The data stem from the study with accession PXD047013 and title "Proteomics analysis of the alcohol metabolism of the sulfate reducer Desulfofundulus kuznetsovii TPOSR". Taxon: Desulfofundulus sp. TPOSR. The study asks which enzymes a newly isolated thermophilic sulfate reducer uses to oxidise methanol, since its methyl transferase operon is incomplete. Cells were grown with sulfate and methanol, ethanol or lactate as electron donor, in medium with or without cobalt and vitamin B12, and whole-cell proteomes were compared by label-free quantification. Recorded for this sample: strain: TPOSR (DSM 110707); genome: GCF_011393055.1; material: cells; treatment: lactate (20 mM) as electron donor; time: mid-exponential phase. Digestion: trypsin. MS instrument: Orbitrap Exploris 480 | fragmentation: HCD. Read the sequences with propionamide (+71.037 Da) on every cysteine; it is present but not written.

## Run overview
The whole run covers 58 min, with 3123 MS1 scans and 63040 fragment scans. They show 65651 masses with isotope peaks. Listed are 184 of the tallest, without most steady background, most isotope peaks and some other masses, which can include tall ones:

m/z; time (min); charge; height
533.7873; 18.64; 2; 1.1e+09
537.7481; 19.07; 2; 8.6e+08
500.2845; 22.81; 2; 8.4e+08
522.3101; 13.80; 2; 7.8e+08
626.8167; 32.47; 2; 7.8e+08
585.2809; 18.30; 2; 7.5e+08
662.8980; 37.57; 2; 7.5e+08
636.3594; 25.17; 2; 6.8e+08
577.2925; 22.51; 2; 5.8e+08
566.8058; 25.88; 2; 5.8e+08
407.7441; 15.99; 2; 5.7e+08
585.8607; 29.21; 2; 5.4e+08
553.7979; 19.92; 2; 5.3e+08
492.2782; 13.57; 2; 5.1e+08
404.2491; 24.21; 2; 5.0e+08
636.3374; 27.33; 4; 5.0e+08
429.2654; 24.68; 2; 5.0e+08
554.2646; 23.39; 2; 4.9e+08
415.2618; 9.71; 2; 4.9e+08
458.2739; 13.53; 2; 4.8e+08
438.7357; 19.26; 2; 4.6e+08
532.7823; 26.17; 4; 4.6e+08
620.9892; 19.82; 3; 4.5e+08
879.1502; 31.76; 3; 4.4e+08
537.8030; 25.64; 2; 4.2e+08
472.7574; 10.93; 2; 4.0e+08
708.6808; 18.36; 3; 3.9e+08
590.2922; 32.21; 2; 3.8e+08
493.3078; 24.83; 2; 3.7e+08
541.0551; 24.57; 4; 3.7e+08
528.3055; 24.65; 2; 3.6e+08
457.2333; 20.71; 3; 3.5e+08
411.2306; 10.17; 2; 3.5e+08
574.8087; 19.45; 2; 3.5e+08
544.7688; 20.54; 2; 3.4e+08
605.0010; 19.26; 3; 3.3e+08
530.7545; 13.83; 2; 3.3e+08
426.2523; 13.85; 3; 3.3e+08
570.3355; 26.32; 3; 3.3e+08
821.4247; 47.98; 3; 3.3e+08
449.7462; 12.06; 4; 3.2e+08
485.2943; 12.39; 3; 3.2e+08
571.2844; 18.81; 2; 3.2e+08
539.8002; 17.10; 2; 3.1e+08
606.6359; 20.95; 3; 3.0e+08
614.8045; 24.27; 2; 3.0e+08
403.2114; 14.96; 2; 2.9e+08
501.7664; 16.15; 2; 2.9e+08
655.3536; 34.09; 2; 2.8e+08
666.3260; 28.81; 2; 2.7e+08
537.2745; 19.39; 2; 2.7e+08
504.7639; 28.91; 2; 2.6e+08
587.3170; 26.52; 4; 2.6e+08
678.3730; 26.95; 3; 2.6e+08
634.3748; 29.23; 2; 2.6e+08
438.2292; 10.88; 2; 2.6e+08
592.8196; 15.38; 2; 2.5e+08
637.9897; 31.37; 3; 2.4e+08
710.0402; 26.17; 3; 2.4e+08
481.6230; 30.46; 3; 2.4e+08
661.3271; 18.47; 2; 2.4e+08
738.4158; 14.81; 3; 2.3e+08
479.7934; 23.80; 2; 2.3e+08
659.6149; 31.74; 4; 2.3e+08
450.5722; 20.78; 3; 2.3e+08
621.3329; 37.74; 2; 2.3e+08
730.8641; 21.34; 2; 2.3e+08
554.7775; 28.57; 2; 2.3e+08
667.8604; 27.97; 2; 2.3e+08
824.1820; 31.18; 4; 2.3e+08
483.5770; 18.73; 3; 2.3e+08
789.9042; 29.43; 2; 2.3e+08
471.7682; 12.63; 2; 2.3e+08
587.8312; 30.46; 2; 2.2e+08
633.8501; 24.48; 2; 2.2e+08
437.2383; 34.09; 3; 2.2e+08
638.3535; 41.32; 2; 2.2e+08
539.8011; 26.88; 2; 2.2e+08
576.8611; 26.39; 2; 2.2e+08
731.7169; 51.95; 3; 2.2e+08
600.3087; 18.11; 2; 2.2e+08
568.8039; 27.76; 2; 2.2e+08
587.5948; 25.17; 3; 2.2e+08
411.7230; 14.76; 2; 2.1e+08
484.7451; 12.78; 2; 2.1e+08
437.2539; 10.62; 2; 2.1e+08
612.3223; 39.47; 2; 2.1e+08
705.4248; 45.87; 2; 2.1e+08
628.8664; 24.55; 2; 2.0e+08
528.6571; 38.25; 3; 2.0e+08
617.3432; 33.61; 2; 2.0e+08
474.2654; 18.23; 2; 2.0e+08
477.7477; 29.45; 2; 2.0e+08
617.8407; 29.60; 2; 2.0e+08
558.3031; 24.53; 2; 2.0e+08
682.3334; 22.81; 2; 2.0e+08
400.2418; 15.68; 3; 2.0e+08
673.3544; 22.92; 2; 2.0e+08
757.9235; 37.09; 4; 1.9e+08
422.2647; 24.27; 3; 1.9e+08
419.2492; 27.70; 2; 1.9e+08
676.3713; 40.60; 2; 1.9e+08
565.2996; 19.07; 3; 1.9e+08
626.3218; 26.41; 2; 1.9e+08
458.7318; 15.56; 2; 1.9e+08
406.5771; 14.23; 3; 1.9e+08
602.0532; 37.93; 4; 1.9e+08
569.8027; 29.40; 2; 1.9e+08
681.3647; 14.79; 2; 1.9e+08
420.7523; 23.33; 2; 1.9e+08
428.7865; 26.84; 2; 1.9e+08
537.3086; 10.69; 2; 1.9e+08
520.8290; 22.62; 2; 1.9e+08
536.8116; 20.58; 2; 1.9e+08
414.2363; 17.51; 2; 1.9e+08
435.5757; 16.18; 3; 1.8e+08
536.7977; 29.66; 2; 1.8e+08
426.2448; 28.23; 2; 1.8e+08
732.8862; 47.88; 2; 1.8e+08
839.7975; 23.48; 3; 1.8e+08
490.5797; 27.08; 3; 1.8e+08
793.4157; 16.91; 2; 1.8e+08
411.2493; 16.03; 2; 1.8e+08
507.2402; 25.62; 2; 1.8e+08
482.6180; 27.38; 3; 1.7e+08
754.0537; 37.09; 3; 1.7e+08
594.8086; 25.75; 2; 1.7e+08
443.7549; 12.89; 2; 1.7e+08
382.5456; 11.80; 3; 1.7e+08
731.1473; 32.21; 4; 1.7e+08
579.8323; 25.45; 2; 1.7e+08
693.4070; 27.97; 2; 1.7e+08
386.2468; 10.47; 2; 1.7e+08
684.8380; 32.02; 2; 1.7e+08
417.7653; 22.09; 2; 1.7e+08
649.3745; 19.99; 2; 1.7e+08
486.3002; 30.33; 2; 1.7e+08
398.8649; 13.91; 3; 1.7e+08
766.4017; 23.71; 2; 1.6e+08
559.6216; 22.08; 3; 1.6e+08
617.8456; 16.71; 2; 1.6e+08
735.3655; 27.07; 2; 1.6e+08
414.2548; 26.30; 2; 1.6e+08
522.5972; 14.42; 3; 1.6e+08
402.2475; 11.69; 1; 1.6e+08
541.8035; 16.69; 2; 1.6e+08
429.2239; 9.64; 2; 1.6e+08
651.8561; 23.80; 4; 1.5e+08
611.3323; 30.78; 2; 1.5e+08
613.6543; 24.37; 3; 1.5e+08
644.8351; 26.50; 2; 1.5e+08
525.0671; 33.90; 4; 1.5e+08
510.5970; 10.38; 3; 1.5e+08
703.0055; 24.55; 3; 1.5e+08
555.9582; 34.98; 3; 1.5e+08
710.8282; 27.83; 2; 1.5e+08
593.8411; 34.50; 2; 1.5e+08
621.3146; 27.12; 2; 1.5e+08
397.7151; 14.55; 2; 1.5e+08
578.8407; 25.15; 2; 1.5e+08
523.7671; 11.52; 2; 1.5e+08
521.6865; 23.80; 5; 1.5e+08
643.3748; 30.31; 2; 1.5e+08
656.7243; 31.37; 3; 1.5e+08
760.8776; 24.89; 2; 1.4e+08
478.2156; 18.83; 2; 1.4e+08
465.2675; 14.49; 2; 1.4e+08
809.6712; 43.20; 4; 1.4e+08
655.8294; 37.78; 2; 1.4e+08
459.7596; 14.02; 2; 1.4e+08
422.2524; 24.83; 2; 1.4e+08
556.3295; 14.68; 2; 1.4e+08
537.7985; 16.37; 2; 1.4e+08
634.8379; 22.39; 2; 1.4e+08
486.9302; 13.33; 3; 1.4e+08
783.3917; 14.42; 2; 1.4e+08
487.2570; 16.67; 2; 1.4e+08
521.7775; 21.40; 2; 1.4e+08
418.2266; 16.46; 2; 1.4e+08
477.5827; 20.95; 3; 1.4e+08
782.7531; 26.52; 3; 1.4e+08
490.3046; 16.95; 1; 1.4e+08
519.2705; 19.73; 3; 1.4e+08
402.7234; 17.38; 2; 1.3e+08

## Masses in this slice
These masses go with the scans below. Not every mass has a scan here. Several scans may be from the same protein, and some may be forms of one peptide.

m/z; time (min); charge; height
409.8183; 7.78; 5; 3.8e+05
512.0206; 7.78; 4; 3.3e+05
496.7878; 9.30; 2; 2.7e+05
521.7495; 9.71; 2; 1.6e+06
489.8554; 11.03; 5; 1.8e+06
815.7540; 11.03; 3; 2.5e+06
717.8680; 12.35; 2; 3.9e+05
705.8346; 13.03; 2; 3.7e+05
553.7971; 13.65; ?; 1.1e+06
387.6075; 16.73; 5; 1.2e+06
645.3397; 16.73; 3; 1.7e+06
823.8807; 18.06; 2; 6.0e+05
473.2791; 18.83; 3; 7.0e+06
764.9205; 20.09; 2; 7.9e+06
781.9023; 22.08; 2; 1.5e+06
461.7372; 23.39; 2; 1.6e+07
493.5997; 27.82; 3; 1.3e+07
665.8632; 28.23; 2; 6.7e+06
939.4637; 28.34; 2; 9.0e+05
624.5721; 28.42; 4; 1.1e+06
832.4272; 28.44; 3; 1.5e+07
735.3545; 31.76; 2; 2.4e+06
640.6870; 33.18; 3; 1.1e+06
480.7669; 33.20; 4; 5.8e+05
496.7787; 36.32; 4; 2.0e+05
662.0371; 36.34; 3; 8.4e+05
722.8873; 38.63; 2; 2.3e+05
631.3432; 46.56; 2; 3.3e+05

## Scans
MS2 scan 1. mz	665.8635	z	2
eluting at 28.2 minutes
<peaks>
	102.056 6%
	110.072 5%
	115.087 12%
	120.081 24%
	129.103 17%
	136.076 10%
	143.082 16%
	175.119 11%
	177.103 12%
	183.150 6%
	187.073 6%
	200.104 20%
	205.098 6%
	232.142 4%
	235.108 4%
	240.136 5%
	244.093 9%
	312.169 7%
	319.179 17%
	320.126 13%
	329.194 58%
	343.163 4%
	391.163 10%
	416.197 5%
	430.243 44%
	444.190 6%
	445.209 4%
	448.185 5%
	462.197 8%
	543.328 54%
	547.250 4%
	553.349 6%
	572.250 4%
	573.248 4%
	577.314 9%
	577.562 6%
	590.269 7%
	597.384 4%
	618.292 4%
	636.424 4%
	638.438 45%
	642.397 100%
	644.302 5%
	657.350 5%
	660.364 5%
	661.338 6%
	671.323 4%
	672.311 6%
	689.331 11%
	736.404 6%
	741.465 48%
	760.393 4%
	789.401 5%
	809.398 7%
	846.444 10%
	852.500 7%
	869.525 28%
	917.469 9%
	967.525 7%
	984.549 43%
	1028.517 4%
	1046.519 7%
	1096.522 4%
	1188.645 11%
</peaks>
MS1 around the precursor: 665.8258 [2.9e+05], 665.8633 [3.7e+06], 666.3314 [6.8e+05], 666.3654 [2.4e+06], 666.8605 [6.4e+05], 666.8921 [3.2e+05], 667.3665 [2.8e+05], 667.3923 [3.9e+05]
Fragment ions: 175.12 -> y1 +R | 232.14 -> y2 +G | 329.19 -> y3 +P | 430.24 -> y4 +T | 543.33 -> y5 +L | 642.40 -> y6 +V | 741.47 -> y7 +V | 869.53 -> y8 +Q | 984.55 -> y9 +D | 1188.65 -> y11 +GF | 143.08 -> b2 +AA | 200.10 -> b3 +G | 462.20 -> b5 +FD | 689.33 -> b7 +QV | 312.17 -> y3-NH3 | 852.50 -> y8-NH3 | 967.53 -> y9-NH3 | 444.19 -> b5-H2O | 572.25 -> b6-H2O | 671.32 -> b7-H2O | 115.09 -> a2 | 661.34 -> a7 | 657.35 -> prec-NH3²⁺ | 177.10 -> GF-CO internal | 205.10 -> GF internal | 244.09 -> DQ internal | 320.13 -> GFD internal | 343.16 -> DQV internal | 391.16 -> FDQ internal | 448.19 -> GFDQ internal | 120.08 -> imm(F)
Suggested sequence: AAGFDQVVLTPGR (prob. 0.99)
Source protein: Cobalt-precorrin-5B C(1)-methyltransferase (cbiD, A0A1M6DKW5, Desulfofundulus thermosubterraneus)

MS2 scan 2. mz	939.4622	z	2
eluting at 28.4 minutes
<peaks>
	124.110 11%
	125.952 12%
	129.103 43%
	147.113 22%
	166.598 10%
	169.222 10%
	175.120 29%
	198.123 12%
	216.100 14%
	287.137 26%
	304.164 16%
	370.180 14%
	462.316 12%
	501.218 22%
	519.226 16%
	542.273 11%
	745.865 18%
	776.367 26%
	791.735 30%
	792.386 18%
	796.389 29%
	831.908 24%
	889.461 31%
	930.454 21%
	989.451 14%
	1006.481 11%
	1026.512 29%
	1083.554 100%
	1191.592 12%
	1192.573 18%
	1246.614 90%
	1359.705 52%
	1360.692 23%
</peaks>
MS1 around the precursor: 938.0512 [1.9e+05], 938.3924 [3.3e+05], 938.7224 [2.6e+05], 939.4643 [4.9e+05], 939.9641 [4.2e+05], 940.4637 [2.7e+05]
Fragment ions: 175.12 -> y1 +R | 304.16 -> y2 +E | 776.37 -> y6 | 889.46 -> y7 +I | 1026.51 -> y8 +H | 1083.55 -> y9 +G | 542.27 -> y9²⁺ | 1246.61 -> y10 +Y | 1359.71 -> y11 +L | 745.87 -> y12²⁺ +M | 796.39 -> y13²⁺ +T | 831.91 -> y14²⁺ +A | 216.10 -> b2 +TN | 287.14 -> b3 +A | 519.23 -> b5 +TM | 989.45 -> b9 | 370.18 -> b4-H2O | 501.22 -> b5-H2O | 930.45 -> prec-H2O²⁺
Suggested sequence: TNATMLYGHIETIEER (prob. 0.99)
Source protein: Aminodeoxyfutalosine synthase (mqnE, A0A1M6J679, Desulfofundulus thermosubterraneus)

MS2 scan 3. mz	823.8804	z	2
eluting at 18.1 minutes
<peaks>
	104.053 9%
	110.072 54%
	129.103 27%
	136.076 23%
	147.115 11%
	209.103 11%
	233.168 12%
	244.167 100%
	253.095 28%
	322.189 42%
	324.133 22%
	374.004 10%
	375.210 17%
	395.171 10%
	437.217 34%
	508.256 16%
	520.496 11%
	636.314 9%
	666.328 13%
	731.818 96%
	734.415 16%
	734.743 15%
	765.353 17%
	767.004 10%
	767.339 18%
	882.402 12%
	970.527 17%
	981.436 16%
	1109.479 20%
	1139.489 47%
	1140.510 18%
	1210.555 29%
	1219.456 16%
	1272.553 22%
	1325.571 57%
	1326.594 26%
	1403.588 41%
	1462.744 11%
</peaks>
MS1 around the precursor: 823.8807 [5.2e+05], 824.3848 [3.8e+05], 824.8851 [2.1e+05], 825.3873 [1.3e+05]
Fragment ions: 147.12 -> y1 +K | 244.17 -> y2 +P | 375.21 -> y3 +M | 666.33 -> y5 +QY | 882.40 -> y7 +TD | 1139.49 -> y10 +GAE | 1210.56 -> y11 +A | 1325.57 -> y12 +D | 731.82 -> y13²⁺ +H | 767.34 -> y14²⁺ +A | 322.19 -> b3 +IAH | 437.22 -> b4 +D | 508.26 -> b5 +A | 636.31 -> b7 +GA | 765.35 -> b8 +E | 981.44 -> b10 +TD | 1109.48 -> b11 +Q | 1272.55 -> b12 +Y | 1403.59 -> b13 +M | 129.10 -> y1-H2O | 209.10 -> AH internal | 253.10 -> HD internal | 324.13 -> AHD internal | 395.17 -> AHDA internal | 104.05 -> imm(M) | 110.07 -> imm(H) | 136.08 -> imm(Y)
Suggested sequence: IAHDAGAETDQYMPK (prob. 0.99)
Source protein: Aminodeoxyfutalosine synthase (mqnE, A0A1M6J679, Desulfofundulus thermosubterraneus)

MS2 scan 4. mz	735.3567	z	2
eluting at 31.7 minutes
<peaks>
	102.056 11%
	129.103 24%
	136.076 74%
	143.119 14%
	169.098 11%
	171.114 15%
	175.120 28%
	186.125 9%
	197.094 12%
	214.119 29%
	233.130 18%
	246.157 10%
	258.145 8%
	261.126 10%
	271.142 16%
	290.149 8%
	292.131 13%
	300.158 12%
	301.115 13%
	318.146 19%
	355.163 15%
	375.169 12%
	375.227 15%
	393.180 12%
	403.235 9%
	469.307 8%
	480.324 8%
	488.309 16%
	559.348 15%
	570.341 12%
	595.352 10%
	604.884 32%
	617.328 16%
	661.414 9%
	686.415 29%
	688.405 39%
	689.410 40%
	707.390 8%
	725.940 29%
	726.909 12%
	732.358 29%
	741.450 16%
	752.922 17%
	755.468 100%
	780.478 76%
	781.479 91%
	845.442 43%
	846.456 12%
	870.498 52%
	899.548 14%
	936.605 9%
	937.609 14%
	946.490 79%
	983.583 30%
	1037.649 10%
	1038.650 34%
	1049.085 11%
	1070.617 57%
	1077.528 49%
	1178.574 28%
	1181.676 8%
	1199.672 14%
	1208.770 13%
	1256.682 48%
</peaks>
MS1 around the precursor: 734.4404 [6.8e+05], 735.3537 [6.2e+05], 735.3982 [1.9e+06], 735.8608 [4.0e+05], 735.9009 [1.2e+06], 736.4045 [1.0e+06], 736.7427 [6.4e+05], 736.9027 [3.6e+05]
Fragment ions: 175.12 -> y1 +R | 246.16 -> y2 +A | 617.33 -> y5 +EIE | 732.36 -> y6 +D | 845.44 -> y7 +L | 946.49 -> y8 +T | 1077.53 -> y9 +M | 1178.57 -> y10 +T | 292.13 -> b3 +GAY | 393.18 -> b4 +T | 375.17 -> b4-H2O | 102.06 -> imm(E) | 136.08 -> imm(Y)
Suggested sequence: GAYTMTLDEIEAR (prob. 0.99)
Source protein: Aminodeoxyfutalosine synthase (mqnE, A0A1M6J679, Desulfofundulus thermosubterraneus)
Likely co-fragmented peptide: VNGESLDPVALVEK, charge 2, m/z 735.40; its peaks: 214.12 -> b2 | 271.14 -> b3 | 375.23 -> y3 | 488.31 -> y4 | 559.35 -> y5 | 755.47 -> y7 | 870.50 -> y8 | 983.58 -> y9 | 1070.62 -> y10 | 1256.68 -> y12

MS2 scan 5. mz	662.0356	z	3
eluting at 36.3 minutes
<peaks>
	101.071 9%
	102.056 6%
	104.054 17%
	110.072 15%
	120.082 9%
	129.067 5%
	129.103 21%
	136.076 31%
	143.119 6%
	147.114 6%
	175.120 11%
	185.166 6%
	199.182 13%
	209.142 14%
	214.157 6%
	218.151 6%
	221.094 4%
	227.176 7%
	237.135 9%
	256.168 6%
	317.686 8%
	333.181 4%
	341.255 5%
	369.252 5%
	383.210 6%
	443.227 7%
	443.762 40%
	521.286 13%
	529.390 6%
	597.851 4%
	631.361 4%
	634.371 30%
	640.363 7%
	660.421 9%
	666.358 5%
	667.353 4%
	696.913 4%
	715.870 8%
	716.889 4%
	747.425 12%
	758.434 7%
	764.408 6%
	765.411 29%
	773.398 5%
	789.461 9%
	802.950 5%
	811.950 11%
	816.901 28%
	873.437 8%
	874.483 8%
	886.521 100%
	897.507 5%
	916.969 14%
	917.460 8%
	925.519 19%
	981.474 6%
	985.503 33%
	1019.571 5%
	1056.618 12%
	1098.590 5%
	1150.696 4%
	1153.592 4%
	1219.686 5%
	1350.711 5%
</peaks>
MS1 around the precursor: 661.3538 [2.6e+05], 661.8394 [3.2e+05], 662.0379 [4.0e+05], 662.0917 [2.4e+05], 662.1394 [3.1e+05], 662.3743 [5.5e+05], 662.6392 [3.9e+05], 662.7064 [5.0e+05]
Fragment ions: 147.11 -> y1 +K | 660.42 -> y5 | 789.46 -> y6 +E | 886.52 -> y7 +P | 443.76 -> y7²⁺ | 1056.62 -> y9 +GI | 1219.69 -> y10 +Y | 1350.71 -> y11 +M | 874.48 -> y16²⁺ | 237.14 -> b2 +HV | 521.29 -> b6 | 634.37 -> b7 +L | 317.69 -> b7²⁺ | 765.41 -> b8 +M | 383.21 -> b8²⁺ | 985.50 -> b10 +YG | 1098.59 -> b11 +I | 129.10 -> y1-H2O | 667.35 -> y11-NH3²⁺ | 209.14 -> a2 | 101.07 -> AG-CO internal | 129.07 -> AG internal | 221.09 -> YG internal | 102.06 -> imm(E) | 104.05 -> imm(M) | 110.07 -> imm(H) | 120.08 -> imm(F) | 136.08 -> imm(Y)
Suggested sequence: HVAGGVLMYGIPEFRLPK (prob. 0.99)
Source protein: Glutamate synthase (NADPH/NADH) small chain (SAMN02745219_02206, A0A1M6I5E3, Desulfofundulus thermosubterraneus)

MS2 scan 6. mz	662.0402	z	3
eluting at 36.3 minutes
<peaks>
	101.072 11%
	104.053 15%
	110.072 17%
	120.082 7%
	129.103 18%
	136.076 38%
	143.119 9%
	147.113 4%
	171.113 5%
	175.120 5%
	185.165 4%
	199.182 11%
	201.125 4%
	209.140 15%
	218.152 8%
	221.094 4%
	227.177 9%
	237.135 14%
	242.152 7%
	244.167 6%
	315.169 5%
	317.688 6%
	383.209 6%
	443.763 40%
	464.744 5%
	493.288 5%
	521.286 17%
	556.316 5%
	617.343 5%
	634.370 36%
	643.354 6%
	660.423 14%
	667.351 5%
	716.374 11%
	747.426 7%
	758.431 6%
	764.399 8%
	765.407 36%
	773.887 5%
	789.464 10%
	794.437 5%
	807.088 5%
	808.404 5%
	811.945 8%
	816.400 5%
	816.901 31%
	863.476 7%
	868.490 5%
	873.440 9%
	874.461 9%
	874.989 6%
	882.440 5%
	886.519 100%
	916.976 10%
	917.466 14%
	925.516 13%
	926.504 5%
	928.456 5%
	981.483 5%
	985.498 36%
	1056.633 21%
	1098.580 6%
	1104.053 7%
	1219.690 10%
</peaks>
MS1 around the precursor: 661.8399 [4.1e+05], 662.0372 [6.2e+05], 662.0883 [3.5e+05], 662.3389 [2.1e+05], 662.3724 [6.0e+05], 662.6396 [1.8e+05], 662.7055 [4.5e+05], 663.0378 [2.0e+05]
Same precursor as scan 5 and at about the same time. Shared peaks include that scan's b11, y1, y5, y6, y7, y7²⁺, y9 and y10.
Fragment ions: 147.11 -> y1 +K | 244.17 -> y2 +P | 660.42 -> y5 +FRL | 789.46 -> y6 +E | 886.52 -> y7 +P | 443.76 -> y7²⁺ | 1056.63 -> y9 +GI | 1219.69 -> y10 +Y | 237.14 -> b2 +HV | 521.29 -> b6 | 634.37 -> b7 +L | 317.69 -> b7²⁺ | 765.41 -> b8 +M | 383.21 -> b8²⁺ | 464.74 -> b9²⁺ +Y | 985.50 -> b10 +G | 1098.58 -> b11 +I | 129.10 -> y1-H2O | 667.35 -> y11-NH3²⁺ | 209.14 -> a2 | 493.29 -> a6 | 143.12 -> VA-CO internal | 171.11 -> VA internal | 221.09 -> YG internal | 104.05 -> imm(M) | 110.07 -> imm(H) | 120.08 -> imm(F) | 136.08 -> imm(Y)
Suggested sequence: HVAGGVLMYGIPEFRLPK (prob. 0.90)
Source protein: Glutamate synthase (NADPH/NADH) small chain (SAMN02745219_02206, A0A1M6I5E3, Desulfofundulus thermosubterraneus)

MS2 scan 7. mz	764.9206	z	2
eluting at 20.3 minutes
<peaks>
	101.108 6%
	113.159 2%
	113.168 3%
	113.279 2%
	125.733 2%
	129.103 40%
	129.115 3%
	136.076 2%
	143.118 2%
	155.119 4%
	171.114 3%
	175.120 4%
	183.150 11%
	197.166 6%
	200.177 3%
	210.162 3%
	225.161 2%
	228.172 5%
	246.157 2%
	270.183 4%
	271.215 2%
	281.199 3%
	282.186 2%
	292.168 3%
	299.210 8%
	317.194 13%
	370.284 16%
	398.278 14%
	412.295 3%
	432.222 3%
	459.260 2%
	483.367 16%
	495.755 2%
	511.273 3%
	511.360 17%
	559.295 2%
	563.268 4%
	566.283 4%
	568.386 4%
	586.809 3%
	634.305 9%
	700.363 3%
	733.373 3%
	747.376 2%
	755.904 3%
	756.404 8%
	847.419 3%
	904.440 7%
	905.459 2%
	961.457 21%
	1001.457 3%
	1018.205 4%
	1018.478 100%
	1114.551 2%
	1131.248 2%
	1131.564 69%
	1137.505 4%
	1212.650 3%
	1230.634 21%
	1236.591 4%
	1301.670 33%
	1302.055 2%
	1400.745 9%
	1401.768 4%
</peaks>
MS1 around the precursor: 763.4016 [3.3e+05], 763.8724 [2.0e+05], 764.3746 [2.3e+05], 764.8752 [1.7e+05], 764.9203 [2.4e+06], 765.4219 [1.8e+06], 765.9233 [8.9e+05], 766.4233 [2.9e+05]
Fragment ions: 175.12 -> y1 +R | 246.16 -> y2 +A | 317.19 -> y3 +A | 432.22 -> y4 +D | 563.27 -> y5 +M | 634.31 -> y6 +A | 733.37 -> y7 +V | 847.42 -> y8 +N | 904.44 -> y9 +G | 961.46 -> y10 +G | 1018.48 -> y11 +G | 1131.56 -> y12 +L | 566.28 -> y12²⁺ | 1230.63 -> y13 +V | 1301.67 -> y14 +A | 1400.75 -> y15 +V | 228.17 -> b2 +KV | 299.21 -> b3 +A | 398.28 -> b4 +V | 511.36 -> b5 +L | 568.39 -> b6 +G | 1212.65 -> b13 | 1001.46 -> y11-NH3 | 210.16 -> b2-H2O | 281.20 -> b3-H2O | 282.19 -> b3-NH3 | 101.11 -> a1 | 200.18 -> a2 | 271.22 -> a3 | 370.28 -> a4 | 483.37 -> a5 | 756.40 -> prec-NH3²⁺ | 143.12 -> VA-CO internal | 171.11 -> VA internal | 270.18 -> VAV internal | 129.12 -> imm(R)
Suggested sequence: KVAVLGGGNVAMDAAR (prob. 0.50) or KVAVIGGGNVAMDAAR (prob. 0.50)
Mass alone cannot separate the I and L versions.
Source protein: Glutamate synthase (NADPH/NADH) small chain (SAMN02745219_02206, A0A1M6I5E3, Desulfofundulus thermosubterraneus)

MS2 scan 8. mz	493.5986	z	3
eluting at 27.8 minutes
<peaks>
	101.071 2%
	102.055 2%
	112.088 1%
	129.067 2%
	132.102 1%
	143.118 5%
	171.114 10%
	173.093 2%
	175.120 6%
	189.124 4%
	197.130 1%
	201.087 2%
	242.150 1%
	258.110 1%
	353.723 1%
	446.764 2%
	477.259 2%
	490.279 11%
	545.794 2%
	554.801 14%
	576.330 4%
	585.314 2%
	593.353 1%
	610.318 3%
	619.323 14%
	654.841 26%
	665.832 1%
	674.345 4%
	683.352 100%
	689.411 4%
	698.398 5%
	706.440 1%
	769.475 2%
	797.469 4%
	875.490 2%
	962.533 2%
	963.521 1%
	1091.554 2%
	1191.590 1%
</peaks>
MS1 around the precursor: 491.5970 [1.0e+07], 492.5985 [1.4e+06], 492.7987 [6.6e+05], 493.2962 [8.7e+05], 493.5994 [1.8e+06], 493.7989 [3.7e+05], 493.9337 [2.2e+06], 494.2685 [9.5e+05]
Fragment ions: 175.12 -> y1 +R | 593.35 -> y4 +VYR | 706.44 -> y5 +I | 353.72 -> y5²⁺ | 446.76 -> y6²⁺ +W | 490.28 -> y7²⁺ +S | 554.80 -> y8²⁺ +E | 619.32 -> y9²⁺ +E | 654.84 -> y10²⁺ +A | 683.35 -> y11²⁺ +G | 171.11 -> b2 +LG | 242.15 -> b3 +A | 477.26 -> y3-NH3 | 576.33 -> y4-NH3 | 689.41 -> y5-NH3 | 875.49 -> y6-NH3 | 962.53 -> y7-NH3 | 545.79 -> y8-H2O²⁺ | 610.32 -> y9-H2O²⁺ | 674.35 -> y11-H2O²⁺ | 143.12 -> a2 | 101.07 -> GA-CO internal | 129.07 -> GA internal | 173.09 -> AE-CO internal | 201.09 -> AE internal | 258.11 -> GAE internal | 102.06 -> imm(E) | 112.09 -> imm(R-NH3)
Suggested sequence: LGAEESWIVYRR (prob. 0.99)
Source protein: Glutamate synthase (NADPH/NADH) small chain (SAMN02745219_02206, A0A1M6I5E3, Desulfofundulus thermosubterraneus)

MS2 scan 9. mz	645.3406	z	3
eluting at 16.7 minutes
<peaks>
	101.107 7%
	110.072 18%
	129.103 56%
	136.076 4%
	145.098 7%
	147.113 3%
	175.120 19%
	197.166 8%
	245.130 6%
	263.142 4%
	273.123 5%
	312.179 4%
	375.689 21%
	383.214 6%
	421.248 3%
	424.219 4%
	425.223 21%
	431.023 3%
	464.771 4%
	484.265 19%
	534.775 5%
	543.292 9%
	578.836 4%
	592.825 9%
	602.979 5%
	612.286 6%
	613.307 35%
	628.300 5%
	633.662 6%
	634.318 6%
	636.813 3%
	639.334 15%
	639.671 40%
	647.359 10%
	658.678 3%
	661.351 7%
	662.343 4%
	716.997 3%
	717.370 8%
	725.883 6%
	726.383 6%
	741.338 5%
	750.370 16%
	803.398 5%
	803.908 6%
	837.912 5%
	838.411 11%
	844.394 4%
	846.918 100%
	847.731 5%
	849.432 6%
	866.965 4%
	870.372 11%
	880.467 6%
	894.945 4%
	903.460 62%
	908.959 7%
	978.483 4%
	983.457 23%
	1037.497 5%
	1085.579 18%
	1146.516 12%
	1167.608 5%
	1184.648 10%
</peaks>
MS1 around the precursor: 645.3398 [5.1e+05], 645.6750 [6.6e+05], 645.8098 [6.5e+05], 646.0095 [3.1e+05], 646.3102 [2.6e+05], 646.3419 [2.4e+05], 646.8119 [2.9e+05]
Fragment ions: 175.12 -> y1 +R | 312.18 -> y2 +H | 383.21 -> y3 +A | 484.27 -> y4 +T | 613.31 -> y5 +E | 750.37 -> y6 +H | 375.69 -> y6²⁺ | 849.43 -> y7 +V | 425.22 -> y7²⁺ | 978.48 -> y8 +E | 639.33 -> y10²⁺ +WL | 717.37 -> y11²⁺ +R | 803.40 -> y13²⁺ +GD | 846.92 -> y14²⁺ +S | 903.46 -> y15²⁺ +I | 1085.58 -> b9 | 543.29 -> b9²⁺ | 1184.65 -> b10 +V | 592.83 -> b10²⁺ | 661.35 -> b11²⁺ +H | 725.88 -> b12²⁺ +E | 837.91 -> y14-H2O²⁺ | 838.41 -> y14-NH3²⁺ | 894.95 -> y15-NH3²⁺ | 534.78 -> b9-NH3²⁺ | 1167.61 -> b10-NH3 | 101.11 -> a1 | 639.67 -> prec-NH3³⁺ | 110.07 -> imm(H) | 726.38 -> b12²⁺ M+1
Suggested sequence: KISGDRWLEVHETAHR (prob. 0.99)
Source protein: Aminodeoxyfutalosine synthase (mqnE, A0A1M6J679, Desulfofundulus thermosubterraneus)

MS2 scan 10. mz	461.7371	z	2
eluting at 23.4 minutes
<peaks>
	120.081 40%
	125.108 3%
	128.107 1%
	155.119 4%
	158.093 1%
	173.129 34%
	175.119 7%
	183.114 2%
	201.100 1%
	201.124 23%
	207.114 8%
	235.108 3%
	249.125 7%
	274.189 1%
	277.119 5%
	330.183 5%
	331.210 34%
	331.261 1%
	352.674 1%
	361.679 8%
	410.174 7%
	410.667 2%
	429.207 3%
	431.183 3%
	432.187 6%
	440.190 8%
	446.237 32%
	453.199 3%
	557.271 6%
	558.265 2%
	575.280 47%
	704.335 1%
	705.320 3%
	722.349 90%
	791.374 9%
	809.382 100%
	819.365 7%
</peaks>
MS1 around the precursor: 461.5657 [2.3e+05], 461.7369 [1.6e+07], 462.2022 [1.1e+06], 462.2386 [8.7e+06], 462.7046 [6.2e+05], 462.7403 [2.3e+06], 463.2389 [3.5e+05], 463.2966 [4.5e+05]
Fragment ions: 175.12 -> y1 +R | 274.19 -> y2 +V | 331.21 -> y3 +G | 446.24 -> y4 +D | 575.28 -> y5 +E | 722.35 -> y6 +F | 361.68 -> y6²⁺ | 809.38 -> y7 +S | 201.12 -> b2 +LS | 158.09 -> y1-NH3 | 429.21 -> y4-NH3 | 557.27 -> y5-H2O | 704.34 -> y6-H2O | 705.32 -> y6-NH3 | 352.67 -> y6-H2O²⁺ | 791.37 -> y7-H2O | 183.11 -> b2-H2O | 330.18 -> b3-H2O | 173.13 -> a2 | 207.11 -> SF-CO internal | 235.11 -> SF internal | 249.13 -> FE-CO internal | 277.12 -> FE internal | 120.08 -> imm(F)
Suggested sequence: LSFEDGVR (prob. 0.99)
Source protein: Aminodeoxyfutalosine synthase (mqnE, A0A1M6J679, Desulfofundulus thermosubterraneus)

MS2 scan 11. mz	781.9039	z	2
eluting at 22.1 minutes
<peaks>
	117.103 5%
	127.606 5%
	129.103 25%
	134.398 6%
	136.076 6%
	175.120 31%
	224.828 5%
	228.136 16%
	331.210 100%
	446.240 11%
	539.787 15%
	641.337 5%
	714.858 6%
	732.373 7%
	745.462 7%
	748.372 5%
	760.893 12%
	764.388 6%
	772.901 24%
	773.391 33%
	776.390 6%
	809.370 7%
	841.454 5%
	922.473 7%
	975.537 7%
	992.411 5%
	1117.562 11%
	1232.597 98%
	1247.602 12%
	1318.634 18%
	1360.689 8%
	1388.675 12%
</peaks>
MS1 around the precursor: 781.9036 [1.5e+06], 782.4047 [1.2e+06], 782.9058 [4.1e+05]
Compared with scan 10, this peptide measures about 640.33 Da heavier. Recurring here: that scan's y1, y3, y4 and y7. Shifted by that mass: that scan's b2 to 841.45 (b8 here).
Fragment ions: 175.12 -> y1 +R | 331.21 -> y3 +GV | 446.24 -> y4 +D | 809.37 -> y7 +SFE | 922.47 -> y8 +L | 539.79 -> y9²⁺ +R | 732.37 -> y13²⁺ | 228.14 -> b2 +VQ | 641.34 -> b6 | 841.45 -> b8 +LS | 1117.56 -> b10 +FE | 1232.60 -> b11 +D | 1388.68 -> b13 +GV | 1247.60 -> y11-NH3 | 1318.63 -> y12-NH3 | 1360.69 -> a13 | 772.90 -> prec-H2O²⁺ | 773.39 -> prec-NH3²⁺
Suggested sequence: VQAGERLSFEDGVR (prob. 0.99)
Source protein: Aminodeoxyfutalosine synthase (mqnE, A0A1M6J679, Desulfofundulus thermosubterraneus)

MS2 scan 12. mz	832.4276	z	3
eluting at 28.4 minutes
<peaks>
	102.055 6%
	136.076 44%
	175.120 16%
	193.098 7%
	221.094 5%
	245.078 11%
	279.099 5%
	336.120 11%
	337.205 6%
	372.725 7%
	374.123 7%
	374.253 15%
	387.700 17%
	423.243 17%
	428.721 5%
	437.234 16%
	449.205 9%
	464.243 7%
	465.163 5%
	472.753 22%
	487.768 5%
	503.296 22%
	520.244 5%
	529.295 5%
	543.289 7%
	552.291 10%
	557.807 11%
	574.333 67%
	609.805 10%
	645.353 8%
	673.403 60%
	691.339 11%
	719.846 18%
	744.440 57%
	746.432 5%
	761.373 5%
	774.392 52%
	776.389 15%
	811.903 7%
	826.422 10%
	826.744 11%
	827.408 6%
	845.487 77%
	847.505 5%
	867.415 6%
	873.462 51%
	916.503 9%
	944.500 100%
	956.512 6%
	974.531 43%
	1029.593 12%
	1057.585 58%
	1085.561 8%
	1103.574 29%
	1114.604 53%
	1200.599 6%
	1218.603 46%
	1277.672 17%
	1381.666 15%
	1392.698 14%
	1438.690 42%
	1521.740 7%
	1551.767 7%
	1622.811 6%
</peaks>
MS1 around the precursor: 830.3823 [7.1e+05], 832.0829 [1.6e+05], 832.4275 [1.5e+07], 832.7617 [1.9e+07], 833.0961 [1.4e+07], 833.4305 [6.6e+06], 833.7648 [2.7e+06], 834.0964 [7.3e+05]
Fragment ions: 175.12 -> y1 +R | 374.25 -> y3 +AK | 503.30 -> y4 +E | 574.33 -> y5 +A | 673.40 -> y6 +V | 337.21 -> y6²⁺ | 744.44 -> y7 +A | 372.73 -> y7²⁺ | 845.49 -> y8 +T | 423.24 -> y8²⁺ | 974.53 -> y9 +E | 487.77 -> y9²⁺ | 1103.57 -> y10 +E | 552.29 -> y10²⁺ | 1218.60 -> y11 +D | 609.81 -> y11²⁺ | 1381.67 -> y12 +Y | 691.34 -> y12²⁺ | 1438.69 -> y13 +G | 719.85 -> y13²⁺ | 1551.77 -> y14 +L | 776.39 -> y14²⁺ | 1622.81 -> y15 +A | 811.90 -> y15²⁺ | 645.35 -> b5 | 774.39 -> b6 +E | 387.70 -> b6²⁺ | 873.46 -> b7 +V | 437.23 -> b7²⁺ | 944.50 -> b8 +A | 472.75 -> b8²⁺ | 1057.59 -> b9 +L | 529.30 -> b9²⁺ | 1114.60 -> b10 +G | 557.81 -> b10²⁺ | 1277.67 -> b11 +Y | 1392.70 -> b12 +D | 1521.74 -> b13 +E | 761.37 -> b13²⁺ | 956.51 -> y9-H2O | 1085.56 -> y10-H2O | 543.29 -> y10-H2O²⁺ | 1200.60 -> y11-H2O | 428.72 -> b7-NH3²⁺ | 464.24 -> b8-NH3²⁺ | 867.42 -> b15-H2O²⁺ | 916.50 -> a8 | 1029.59 -> a9 | 826.42 -> prec-H2O³⁺ | 826.74 -> prec-NH3³⁺ | 193.10 -> GY-CO internal | 221.09 -> GY internal | 245.08 -> DE internal | 279.10 -> YD internal | 336.12 -> GYD internal | 374.12 -> DEE internal | 449.21 -> LGYD internal | 465.16 -> GYDE internal | 102.06 -> imm(E) | 136.08 -> imm(Y)
Suggested sequence: IRNFNEVALGYDEETAVAEAKR (prob. 0.99)
Source protein: Glutamate synthase (NADPH/NADH) small chain (SAMN02745219_02206, A0A1M6I5E3, Desulfofundulus thermosubterraneus)

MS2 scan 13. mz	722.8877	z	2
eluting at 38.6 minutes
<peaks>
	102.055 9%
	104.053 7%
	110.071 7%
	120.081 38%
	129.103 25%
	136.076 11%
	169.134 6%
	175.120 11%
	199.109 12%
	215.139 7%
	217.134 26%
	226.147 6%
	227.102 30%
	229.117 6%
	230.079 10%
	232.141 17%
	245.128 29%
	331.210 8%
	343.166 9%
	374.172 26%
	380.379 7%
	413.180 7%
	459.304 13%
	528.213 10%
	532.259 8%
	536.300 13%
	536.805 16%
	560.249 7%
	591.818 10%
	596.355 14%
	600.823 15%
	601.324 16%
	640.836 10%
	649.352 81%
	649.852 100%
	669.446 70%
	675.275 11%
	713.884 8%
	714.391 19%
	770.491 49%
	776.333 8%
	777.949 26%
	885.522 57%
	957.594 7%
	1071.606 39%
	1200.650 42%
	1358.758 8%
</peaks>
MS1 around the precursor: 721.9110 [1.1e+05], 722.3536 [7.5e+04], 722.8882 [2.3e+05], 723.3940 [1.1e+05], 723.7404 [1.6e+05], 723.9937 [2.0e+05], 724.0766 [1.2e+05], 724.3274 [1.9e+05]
Fragment ions: 175.12 -> y1 +R | 232.14 -> y2 +G | 331.21 -> y3 +V | 459.30 -> y4 +K | 669.45 -> y6 +PI | 770.49 -> y7 +T | 885.52 -> y8 +D | 1071.61 -> y9 +W | 536.30 -> y9²⁺ | 1200.65 -> y10 +E | 600.82 -> y10²⁺ | 649.35 -> y11²⁺ +P | 245.13 -> b2 +FP | 374.17 -> b3 +E | 560.25 -> b4 +W | 675.28 -> b5 +D | 776.33 -> b6 +T | 591.82 -> y10-H2O²⁺ | 640.84 -> y11-NH3²⁺ | 217.13 -> a2 | 532.26 -> a4 | 713.88 -> prec-H2O²⁺ | 199.11 -> TP internal | 227.10 -> PE internal | 413.18 -> PEW internal | 528.21 -> PEWD internal | 102.06 -> imm(E) | 120.08 -> imm(F) | 536.81 -> y9²⁺ M+1 | 601.32 -> y10²⁺ M+1 | 649.85 -> y11²⁺ M+1
Suggested sequence: FPEWDTPIKVGR (prob. 0.99)
Source protein: Glutamate synthase (NADPH/NADH) small chain (SAMN02745219_02206, A0A1M6I5E3, Desulfofundulus thermosubterraneus)

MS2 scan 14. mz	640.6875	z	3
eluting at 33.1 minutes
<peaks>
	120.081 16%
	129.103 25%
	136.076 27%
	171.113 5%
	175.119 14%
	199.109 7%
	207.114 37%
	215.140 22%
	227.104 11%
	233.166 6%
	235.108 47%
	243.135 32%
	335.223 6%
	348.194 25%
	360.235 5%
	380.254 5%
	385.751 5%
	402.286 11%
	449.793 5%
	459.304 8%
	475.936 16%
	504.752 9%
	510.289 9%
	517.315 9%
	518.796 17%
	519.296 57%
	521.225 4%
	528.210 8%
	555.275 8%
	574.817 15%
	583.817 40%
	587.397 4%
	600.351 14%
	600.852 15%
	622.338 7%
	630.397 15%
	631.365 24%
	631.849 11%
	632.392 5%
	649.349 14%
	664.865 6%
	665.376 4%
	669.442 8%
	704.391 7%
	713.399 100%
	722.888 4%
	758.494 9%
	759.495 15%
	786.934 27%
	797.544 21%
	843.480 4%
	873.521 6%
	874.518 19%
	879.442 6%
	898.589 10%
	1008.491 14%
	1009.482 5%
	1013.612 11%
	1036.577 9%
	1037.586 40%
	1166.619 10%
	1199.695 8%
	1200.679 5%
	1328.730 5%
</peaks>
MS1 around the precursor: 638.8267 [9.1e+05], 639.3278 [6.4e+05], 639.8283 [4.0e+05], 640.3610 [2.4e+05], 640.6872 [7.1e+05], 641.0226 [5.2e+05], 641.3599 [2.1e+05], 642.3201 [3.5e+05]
Fragment ions: 360.24 -> y3 +GRK | 459.30 -> y4 +V | 587.40 -> y5 +K | 797.54 -> y7 +PI | 898.59 -> y8 +T | 449.79 -> y8²⁺ | 1013.61 -> y9 +D | 1199.70 -> y10 +W | 600.35 -> y10²⁺ | 1328.73 -> y11 +E | 664.87 -> y11²⁺ | 713.40 -> y12²⁺ +P | 786.93 -> y13²⁺ +F | 843.48 -> y14²⁺ +L | 235.11 -> b2 +AY | 348.19 -> b3 +L | 129.10 -> y1-H2O | 704.39 -> y12-H2O²⁺ | 207.11 -> a2 | 528.21 -> PEWD internal | 120.08 -> imm(F) | 136.08 -> imm(Y) | 600.85 -> y10²⁺ M+1
Suggested sequence: AYLFPEWDTPIKVGRK (prob. 0.99)
Source protein: Glutamate synthase (NADPH/NADH) small chain (SAMN02745219_02206, A0A1M6I5E3, Desulfofundulus thermosubterraneus)

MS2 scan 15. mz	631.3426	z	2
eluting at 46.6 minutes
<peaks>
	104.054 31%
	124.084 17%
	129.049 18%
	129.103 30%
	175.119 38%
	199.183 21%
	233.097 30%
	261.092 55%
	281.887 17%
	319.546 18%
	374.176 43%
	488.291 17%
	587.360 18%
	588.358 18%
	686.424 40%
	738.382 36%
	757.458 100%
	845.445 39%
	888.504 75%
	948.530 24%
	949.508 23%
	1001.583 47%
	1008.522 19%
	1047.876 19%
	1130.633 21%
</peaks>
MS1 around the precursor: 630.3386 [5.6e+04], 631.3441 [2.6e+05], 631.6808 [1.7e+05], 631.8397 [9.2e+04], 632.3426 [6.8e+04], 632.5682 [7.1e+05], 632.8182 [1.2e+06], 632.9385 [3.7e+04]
Fragment ions: 175.12 -> y1 +R | 587.36 -> y5 | 686.42 -> y6 +V | 757.46 -> y7 +A | 888.50 -> y8 +M | 1001.58 -> y9 +L | 1130.63 -> y10 +E | 261.09 -> b2 +ME | 374.18 -> b3 +L | 233.10 -> a2 | 104.05 -> imm(M)
Suggested sequence: MELMAVIEGLR (prob. 0.90)
Source protein: Ribonuclease H (rnhA, A0A1M6J4T1, Desulfofundulus thermosubterraneus)

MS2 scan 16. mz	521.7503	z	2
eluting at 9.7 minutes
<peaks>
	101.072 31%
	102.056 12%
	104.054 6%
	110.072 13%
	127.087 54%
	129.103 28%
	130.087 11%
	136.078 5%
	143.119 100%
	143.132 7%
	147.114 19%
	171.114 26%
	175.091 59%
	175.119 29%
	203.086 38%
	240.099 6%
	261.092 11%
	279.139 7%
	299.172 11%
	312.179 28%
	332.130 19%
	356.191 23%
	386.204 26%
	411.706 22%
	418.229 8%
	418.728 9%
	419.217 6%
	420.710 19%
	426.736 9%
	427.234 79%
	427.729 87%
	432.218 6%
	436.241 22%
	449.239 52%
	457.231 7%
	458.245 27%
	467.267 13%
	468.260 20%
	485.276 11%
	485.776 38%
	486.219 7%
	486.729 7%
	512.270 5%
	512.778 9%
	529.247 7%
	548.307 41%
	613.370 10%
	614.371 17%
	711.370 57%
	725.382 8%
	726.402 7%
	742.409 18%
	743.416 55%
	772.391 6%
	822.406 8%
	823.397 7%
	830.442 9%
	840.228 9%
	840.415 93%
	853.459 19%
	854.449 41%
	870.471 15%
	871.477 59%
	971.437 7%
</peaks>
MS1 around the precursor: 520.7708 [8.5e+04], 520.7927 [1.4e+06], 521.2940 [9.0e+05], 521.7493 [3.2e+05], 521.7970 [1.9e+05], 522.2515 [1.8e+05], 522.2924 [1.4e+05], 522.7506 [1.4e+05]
Fragment ions: 175.12 -> y1 +R | 312.18 -> y2 +H | 449.24 -> y3 +H | 548.31 -> y4 +V | 711.37 -> y5 +Y | 356.19 -> y5²⁺ | 840.42 -> y6 +E | 420.71 -> y6²⁺ | 203.09 -> b2 +AM | 332.13 -> b3 +E | 432.22 -> y3-NH3 | 822.41 -> y6-H2O | 823.40 -> y6-NH3 | 411.71 -> y6-H2O²⁺ | 175.09 -> a2 | 102.06 -> imm(E) | 104.05 -> imm(M) | 110.07 -> imm(H) | 136.08 -> imm(Y)
Suggested sequence: AMEYVHHR (prob. 0.99)
Source protein: Cobalt-precorrin-5B C(1)-methyltransferase (cbiD, A0A1M6DKW5, Desulfofundulus thermosubterraneus)

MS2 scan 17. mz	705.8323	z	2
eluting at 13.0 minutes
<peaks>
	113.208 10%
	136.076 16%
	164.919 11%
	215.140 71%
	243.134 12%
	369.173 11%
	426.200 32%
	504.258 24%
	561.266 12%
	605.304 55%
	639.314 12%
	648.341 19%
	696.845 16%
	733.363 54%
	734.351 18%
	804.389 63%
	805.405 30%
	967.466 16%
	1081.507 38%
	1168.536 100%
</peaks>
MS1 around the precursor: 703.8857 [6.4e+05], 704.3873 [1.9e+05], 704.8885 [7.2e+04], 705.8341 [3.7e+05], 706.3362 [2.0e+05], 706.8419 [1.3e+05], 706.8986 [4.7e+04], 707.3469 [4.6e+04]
Fragment ions: 504.26 -> y4 | 605.30 -> y5 +T | 733.36 -> y6 +Q | 804.39 -> y7 +A | 967.47 -> y8 +Y | 1081.51 -> y10 +GG | 1168.54 -> y11 +S | 243.13 -> b2 +EI | 369.17 -> b4-H2O | 426.20 -> b5-H2O | 215.14 -> a2 | 136.08 -> imm(Y)
Suggested sequence: EISGGYAQTTNNR (prob. 0.90)
Source protein: Ribonuclease H (rnhA, A0A1M6J4T1, Desulfofundulus thermosubterraneus)

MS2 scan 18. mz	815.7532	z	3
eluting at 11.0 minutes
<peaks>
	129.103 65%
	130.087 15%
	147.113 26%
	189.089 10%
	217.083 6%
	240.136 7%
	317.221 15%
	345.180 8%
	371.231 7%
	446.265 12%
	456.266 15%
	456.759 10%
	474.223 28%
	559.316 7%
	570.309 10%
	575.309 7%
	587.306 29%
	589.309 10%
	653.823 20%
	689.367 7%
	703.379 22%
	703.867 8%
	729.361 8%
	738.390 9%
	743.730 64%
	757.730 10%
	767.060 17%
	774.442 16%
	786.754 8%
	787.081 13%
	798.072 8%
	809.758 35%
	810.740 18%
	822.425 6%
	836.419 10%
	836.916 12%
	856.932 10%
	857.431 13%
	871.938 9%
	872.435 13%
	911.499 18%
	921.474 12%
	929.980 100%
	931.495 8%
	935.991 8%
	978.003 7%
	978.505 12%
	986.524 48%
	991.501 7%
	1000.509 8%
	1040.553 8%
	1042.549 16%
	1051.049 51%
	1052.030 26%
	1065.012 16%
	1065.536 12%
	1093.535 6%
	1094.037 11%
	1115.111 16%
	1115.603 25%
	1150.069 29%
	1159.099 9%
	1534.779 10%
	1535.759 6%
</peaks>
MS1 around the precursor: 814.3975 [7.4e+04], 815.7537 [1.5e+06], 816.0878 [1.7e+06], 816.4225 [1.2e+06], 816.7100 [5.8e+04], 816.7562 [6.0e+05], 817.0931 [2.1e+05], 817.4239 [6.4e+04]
Fragment ions: 147.11 -> y1 +K | 317.22 -> y3 +GI | 446.27 -> y4 +E | 575.31 -> y5 +E | 774.44 -> y7 +AK | 1040.55 -> y9 +EH | 570.31 -> y10²⁺ +V | 929.98 -> y16²⁺ | 986.52 -> y17²⁺ +L | 1051.05 -> y18²⁺ +E | 1115.11 -> y19²⁺ +K | 743.73 -> y19³⁺ | 217.08 -> b2 +SE | 345.18 -> b3 +K | 474.22 -> b4 +E | 587.31 -> b5 +L | 911.50 -> b8 +PAR | 589.31 -> b10²⁺ +HE | 653.82 -> b11²⁺ +E | 1534.78 -> b13 +VE | 836.42 -> b14²⁺ +H | 871.94 -> b15²⁺ +A | 935.99 -> b16²⁺ +K | 1000.51 -> b17²⁺ +E | 1065.01 -> b18²⁺ +E | 1093.54 -> b19²⁺ +G | 1150.07 -> b20²⁺ +I | 129.10 -> y1-H2O | 130.09 -> y1-NH3 | 836.92 -> y14-H2O²⁺ | 872.44 -> y15-H2O²⁺ | 921.47 -> y16-NH3²⁺ | 978.00 -> y17-NH3²⁺ | 1042.55 -> y18-NH3²⁺ | 991.50 -> b17-H2O²⁺ | 189.09 -> a2 | 559.32 -> a5 | 809.76 -> prec-H2O³⁺ | 371.23 -> KEL internal | 978.51 -> y17-NH3²⁺ M+1 | 1094.04 -> b19²⁺ M+1
Suggested sequence: SEKELPARHEEVEHAKEEGIK (prob. 0.99)
Source protein: Glutamate synthase (NADPH/NADH) small chain (SAMN02745219_02206, A0A1M6I5E3, Desulfofundulus thermosubterraneus)

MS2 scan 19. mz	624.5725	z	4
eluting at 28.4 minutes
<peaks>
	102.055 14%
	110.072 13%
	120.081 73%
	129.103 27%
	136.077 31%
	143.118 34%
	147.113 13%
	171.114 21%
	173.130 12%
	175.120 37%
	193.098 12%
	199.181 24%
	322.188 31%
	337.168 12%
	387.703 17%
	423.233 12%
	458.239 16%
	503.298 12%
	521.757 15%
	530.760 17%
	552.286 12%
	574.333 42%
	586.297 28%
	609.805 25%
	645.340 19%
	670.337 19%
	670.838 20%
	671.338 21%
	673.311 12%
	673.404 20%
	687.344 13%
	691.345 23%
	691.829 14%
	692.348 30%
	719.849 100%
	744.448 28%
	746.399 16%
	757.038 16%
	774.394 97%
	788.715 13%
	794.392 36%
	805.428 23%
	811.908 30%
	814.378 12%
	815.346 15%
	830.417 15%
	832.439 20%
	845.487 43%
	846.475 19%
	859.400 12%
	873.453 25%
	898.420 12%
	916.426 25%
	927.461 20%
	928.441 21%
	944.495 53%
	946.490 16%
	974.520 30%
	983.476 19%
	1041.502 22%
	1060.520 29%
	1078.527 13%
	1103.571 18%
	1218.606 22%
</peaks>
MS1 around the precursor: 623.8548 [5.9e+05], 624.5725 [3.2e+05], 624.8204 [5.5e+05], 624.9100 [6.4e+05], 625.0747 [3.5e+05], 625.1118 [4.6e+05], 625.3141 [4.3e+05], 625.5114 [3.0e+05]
The same neutral mass as scan 12, in a different charge state and at about the same time. The peaks in common include scan 12's y9, y10, y10²⁺, y11, y11²⁺, y12²⁺, y13²⁺ and y15²⁺.
Fragment ions: 175.12 -> y1 +R | 503.30 -> y4 +EAK | 574.33 -> y5 +A | 673.40 -> y6 +V | 744.45 -> y7 +A | 845.49 -> y8 +T | 974.52 -> y9 +E | 1103.57 -> y10 +E | 552.29 -> y10²⁺ | 1218.61 -> y11 +D | 609.81 -> y11²⁺ | 691.35 -> y12²⁺ +Y | 719.85 -> y13²⁺ +G | 811.91 -> y15²⁺ +AL | 645.34 -> b5 | 774.39 -> b6 +E | 387.70 -> b6²⁺ | 873.45 -> b7 +V | 944.50 -> b8 +A | 927.46 -> b8-NH3 | 746.40 -> a6 | 143.12 -> VA-CO internal | 171.11 -> VA internal | 102.06 -> imm(E) | 120.08 -> imm(F) | 136.08 -> imm(Y)
Suggested sequence: IRNFNEVALGYDEETAVAEAKR (prob. 0.99)
Source protein: Glutamate synthase (NADPH/NADH) small chain (SAMN02745219_02206, A0A1M6I5E3, Desulfofundulus thermosubterraneus)

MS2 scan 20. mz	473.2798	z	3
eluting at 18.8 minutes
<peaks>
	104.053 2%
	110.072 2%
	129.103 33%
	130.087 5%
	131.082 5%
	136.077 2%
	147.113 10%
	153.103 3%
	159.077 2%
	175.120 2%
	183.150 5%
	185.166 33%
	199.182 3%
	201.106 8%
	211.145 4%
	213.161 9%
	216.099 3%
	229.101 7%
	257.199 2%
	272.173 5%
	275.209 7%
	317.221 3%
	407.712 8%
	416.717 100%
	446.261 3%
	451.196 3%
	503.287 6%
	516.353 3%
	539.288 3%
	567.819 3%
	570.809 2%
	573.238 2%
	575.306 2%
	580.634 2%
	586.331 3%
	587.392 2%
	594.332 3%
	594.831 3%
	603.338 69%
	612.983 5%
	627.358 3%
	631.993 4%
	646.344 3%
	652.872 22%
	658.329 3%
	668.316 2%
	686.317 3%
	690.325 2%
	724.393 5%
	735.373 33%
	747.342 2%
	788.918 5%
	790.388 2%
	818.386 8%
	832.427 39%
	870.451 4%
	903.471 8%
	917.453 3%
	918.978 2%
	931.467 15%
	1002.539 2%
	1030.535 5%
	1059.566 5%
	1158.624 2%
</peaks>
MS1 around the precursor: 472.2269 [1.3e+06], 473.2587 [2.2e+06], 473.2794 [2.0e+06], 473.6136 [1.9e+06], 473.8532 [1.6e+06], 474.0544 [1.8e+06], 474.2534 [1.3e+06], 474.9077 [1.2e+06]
Fragment ions: 147.11 -> y1 +K | 275.21 -> y2 +K | 516.35 -> y5 +GAI | 587.39 -> y6 +A | 567.82 -> y10²⁺ | 603.34 -> y11²⁺ +A | 652.87 -> y12²⁺ +V | 213.16 -> b2 +LV | 1030.54 -> b10 | 129.10 -> y1-H2O | 130.09 -> y1-NH3 | 257.20 -> y2-H2O | 594.33 -> y11-H2O²⁺ | 594.83 -> y11-NH3²⁺ | 407.71 -> b7-NH3²⁺ | 627.36 -> b12-H2O²⁺ | 185.17 -> a2 | 1002.54 -> a10
Suggested sequence: LVAERDFAGAIKK (prob. 0.99)
Source protein: Glutamate synthase (NADPH/NADH) small chain (SAMN02745219_02206, A0A1M6I5E3, Desulfofundulus thermosubterraneus)
Likely co-fragmented peptide: IPMTGEGLK, charge 2, m/z 473.26; its peaks: 211.15 -> b2 | 317.22 -> y3 | 446.26 -> y4 | 503.29 -> y5 | 686.32 -> b7 | 735.37 -> y7 | 832.43 -> y8

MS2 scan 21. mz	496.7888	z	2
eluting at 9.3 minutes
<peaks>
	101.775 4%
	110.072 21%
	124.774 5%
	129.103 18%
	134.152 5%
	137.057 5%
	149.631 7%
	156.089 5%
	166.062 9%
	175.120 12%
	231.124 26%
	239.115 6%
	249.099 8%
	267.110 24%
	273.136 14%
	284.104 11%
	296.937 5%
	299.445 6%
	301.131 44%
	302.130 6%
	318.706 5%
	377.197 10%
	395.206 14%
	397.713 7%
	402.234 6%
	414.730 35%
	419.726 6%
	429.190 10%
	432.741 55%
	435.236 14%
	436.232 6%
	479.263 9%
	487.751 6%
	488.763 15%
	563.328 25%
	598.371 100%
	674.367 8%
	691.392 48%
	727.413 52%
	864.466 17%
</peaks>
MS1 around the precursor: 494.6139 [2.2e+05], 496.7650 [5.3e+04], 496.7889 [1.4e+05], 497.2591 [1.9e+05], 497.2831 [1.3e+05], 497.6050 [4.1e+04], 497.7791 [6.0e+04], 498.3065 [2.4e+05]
Fragment ions: 175.12 -> y1 +R | 598.37 -> y6 | 727.41 -> y7 +E | 864.47 -> y8 +H | 432.74 -> y8²⁺ | 395.21 -> b3 +KHE | 377.20 -> b3-H2O | 239.12 -> HE-CO internal | 249.10 -> HE-H2O internal | 267.11 -> HE internal | 110.07 -> imm(H)
Suggested sequence: KHEPVGIGR (prob. 0.98)
Source protein: Glutamate synthase (NADPH/NADH) small chain (SAMN02745219_02206, A0A1M6I5E3, Desulfofundulus thermosubterraneus)

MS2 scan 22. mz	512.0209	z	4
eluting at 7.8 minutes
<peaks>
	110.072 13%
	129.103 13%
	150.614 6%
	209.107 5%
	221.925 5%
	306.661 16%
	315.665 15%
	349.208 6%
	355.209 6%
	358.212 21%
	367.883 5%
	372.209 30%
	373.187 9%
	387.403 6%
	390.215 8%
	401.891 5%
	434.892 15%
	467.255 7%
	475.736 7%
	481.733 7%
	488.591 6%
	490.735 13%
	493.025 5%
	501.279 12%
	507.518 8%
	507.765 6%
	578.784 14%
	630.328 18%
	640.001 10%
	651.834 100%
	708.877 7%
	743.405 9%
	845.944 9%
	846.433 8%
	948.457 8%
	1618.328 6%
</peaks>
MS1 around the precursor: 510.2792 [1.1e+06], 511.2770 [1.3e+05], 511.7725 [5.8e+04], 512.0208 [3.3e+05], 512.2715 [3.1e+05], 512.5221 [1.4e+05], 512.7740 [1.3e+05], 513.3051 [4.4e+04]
Fragment ions: 355.21 -> y3 +HAK | 651.83 -> y11²⁺ | 434.89 -> y11³⁺ | 373.19 -> b3 +RSE | 501.28 -> b4 +K | 630.33 -> b5 +E | 315.67 -> b5²⁺ | 743.41 -> b6 +L | 372.21 -> b6²⁺ | 845.94 -> b14²⁺ | 129.10 -> y1-H2O | 306.66 -> b5-H2O²⁺ | 507.52 -> prec-H2O⁴⁺ | 507.77 -> prec-NH3⁴⁺ | 110.07 -> imm(H)
Suggested sequence: RSEKELPARHEEVEHAK (prob. 0.90)
Source protein: Glutamate synthase (NADPH/NADH) small chain (SAMN02745219_02206, A0A1M6I5E3, Desulfofundulus thermosubterraneus)

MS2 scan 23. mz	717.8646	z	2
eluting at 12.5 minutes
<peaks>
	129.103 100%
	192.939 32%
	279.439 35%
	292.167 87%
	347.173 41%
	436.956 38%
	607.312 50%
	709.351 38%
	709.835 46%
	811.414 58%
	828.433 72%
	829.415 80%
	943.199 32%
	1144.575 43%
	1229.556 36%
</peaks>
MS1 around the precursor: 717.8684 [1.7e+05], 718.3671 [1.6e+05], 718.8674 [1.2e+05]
Fragment ions: none made
Suggested sequence: no peptide assigned

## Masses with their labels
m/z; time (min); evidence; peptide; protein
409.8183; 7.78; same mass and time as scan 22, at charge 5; RSEKELPARHEEVEHAK; Glutamate synthase (NADPH/NADH) small chain (A0A1M6I5E3)
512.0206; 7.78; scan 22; RSEKELPARHEEVEHAK; Glutamate synthase (NADPH/NADH) small chain (A0A1M6I5E3)
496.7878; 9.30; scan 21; KHEPVGIGR; Glutamate synthase (NADPH/NADH) small chain (A0A1M6I5E3)
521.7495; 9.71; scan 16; AMEYVHHR; cbiD
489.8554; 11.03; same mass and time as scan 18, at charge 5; SEKELPARHEEVEHAKEEGIK; Glutamate synthase (NADPH/NADH) small chain (A0A1M6I5E3)
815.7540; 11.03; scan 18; SEKELPARHEEVEHAKEEGIK; Glutamate synthase (NADPH/NADH) small chain (A0A1M6I5E3)
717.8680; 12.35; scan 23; unassigned; -
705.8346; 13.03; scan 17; EISGGYAQTTNNR; rnhA
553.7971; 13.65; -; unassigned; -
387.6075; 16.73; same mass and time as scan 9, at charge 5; KISGDRWLEVHETAHR; mqnE
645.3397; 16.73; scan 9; KISGDRWLEVHETAHR; mqnE
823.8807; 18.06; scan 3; IAHDAGAETDQYMPK; mqnE
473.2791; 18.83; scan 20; LVAERDFAGAIKK; Glutamate synthase (NADPH/NADH) small chain (A0A1M6I5E3)
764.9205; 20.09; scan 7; KVAVLGGGNVAMDAAR (I or L uncertain); Glutamate synthase (NADPH/NADH) small chain (A0A1M6I5E3)
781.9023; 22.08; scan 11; VQAGERLSFEDGVR; mqnE
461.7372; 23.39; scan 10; LSFEDGVR; mqnE
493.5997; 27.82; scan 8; LGAEESWIVYRR; Glutamate synthase (NADPH/NADH) small chain (A0A1M6I5E3)
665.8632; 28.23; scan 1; AAGFDQVVLTPGR; cbiD
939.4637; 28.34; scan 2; TNATMLYGHIETIEER; mqnE
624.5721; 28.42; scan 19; IRNFNEVALGYDEETAVAEAKR; Glutamate synthase (NADPH/NADH) small chain (A0A1M6I5E3)
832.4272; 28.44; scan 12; IRNFNEVALGYDEETAVAEAKR; Glutamate synthase (NADPH/NADH) small chain (A0A1M6I5E3)
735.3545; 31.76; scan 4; GAYTMTLDEIEAR; mqnE
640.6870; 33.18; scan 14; AYLFPEWDTPIKVGRK; Glutamate synthase (NADPH/NADH) small chain (A0A1M6I5E3)
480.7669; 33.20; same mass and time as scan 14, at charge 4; AYLFPEWDTPIKVGRK; Glutamate synthase (NADPH/NADH) small chain (A0A1M6I5E3)
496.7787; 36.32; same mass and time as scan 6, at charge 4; HVAGGVLMYGIPEFRLPK; Glutamate synthase (NADPH/NADH) small chain (A0A1M6I5E3)
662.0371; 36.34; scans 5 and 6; HVAGGVLMYGIPEFRLPK; Glutamate synthase (NADPH/NADH) small chain (A0A1M6I5E3)
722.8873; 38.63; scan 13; FPEWDTPIKVGR; Glutamate synthase (NADPH/NADH) small chain (A0A1M6I5E3)
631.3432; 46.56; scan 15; MELMAVIEGLR; rnhA

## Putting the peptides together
- Scans 1 and 16: 2 peptides of Cobalt-precorrin-5B C(1)-methyltransferase (cbiD, A0A1M6DKW5, Desulfofundulus thermosubterraneus). These scans cover residues 194-206 and 326-333 of its 367 residues.
- Scans 2, 3, 4, 9, 10 and 11: 6 peptides of Aminodeoxyfutalosine synthase (mqnE, A0A1M6J679, Desulfofundulus thermosubterraneus). These scans cover residues 17-30, 87-99, 196-211, 216-231 and 325-339 of its 368 residues.
- Scans 5, 6, 7, 8, 12, 13, 14, 18, 19, 20, 21 and 22: 10 peptides of Glutamate synthase (NADPH/NADH) small chain (SAMN02745219_02206, A0A1M6I5E3, Desulfofundulus thermosubterraneus). These scans cover residues 23-44, 69-81, 111-119, 176-193, 271-301 and 306-338 of its 469 residues.
- Scans 15 and 17: 2 peptides of Ribonuclease H (rnhA, A0A1M6J4T1, Desulfofundulus thermosubterraneus). These scans cover residues 36-59 of its 157 residues.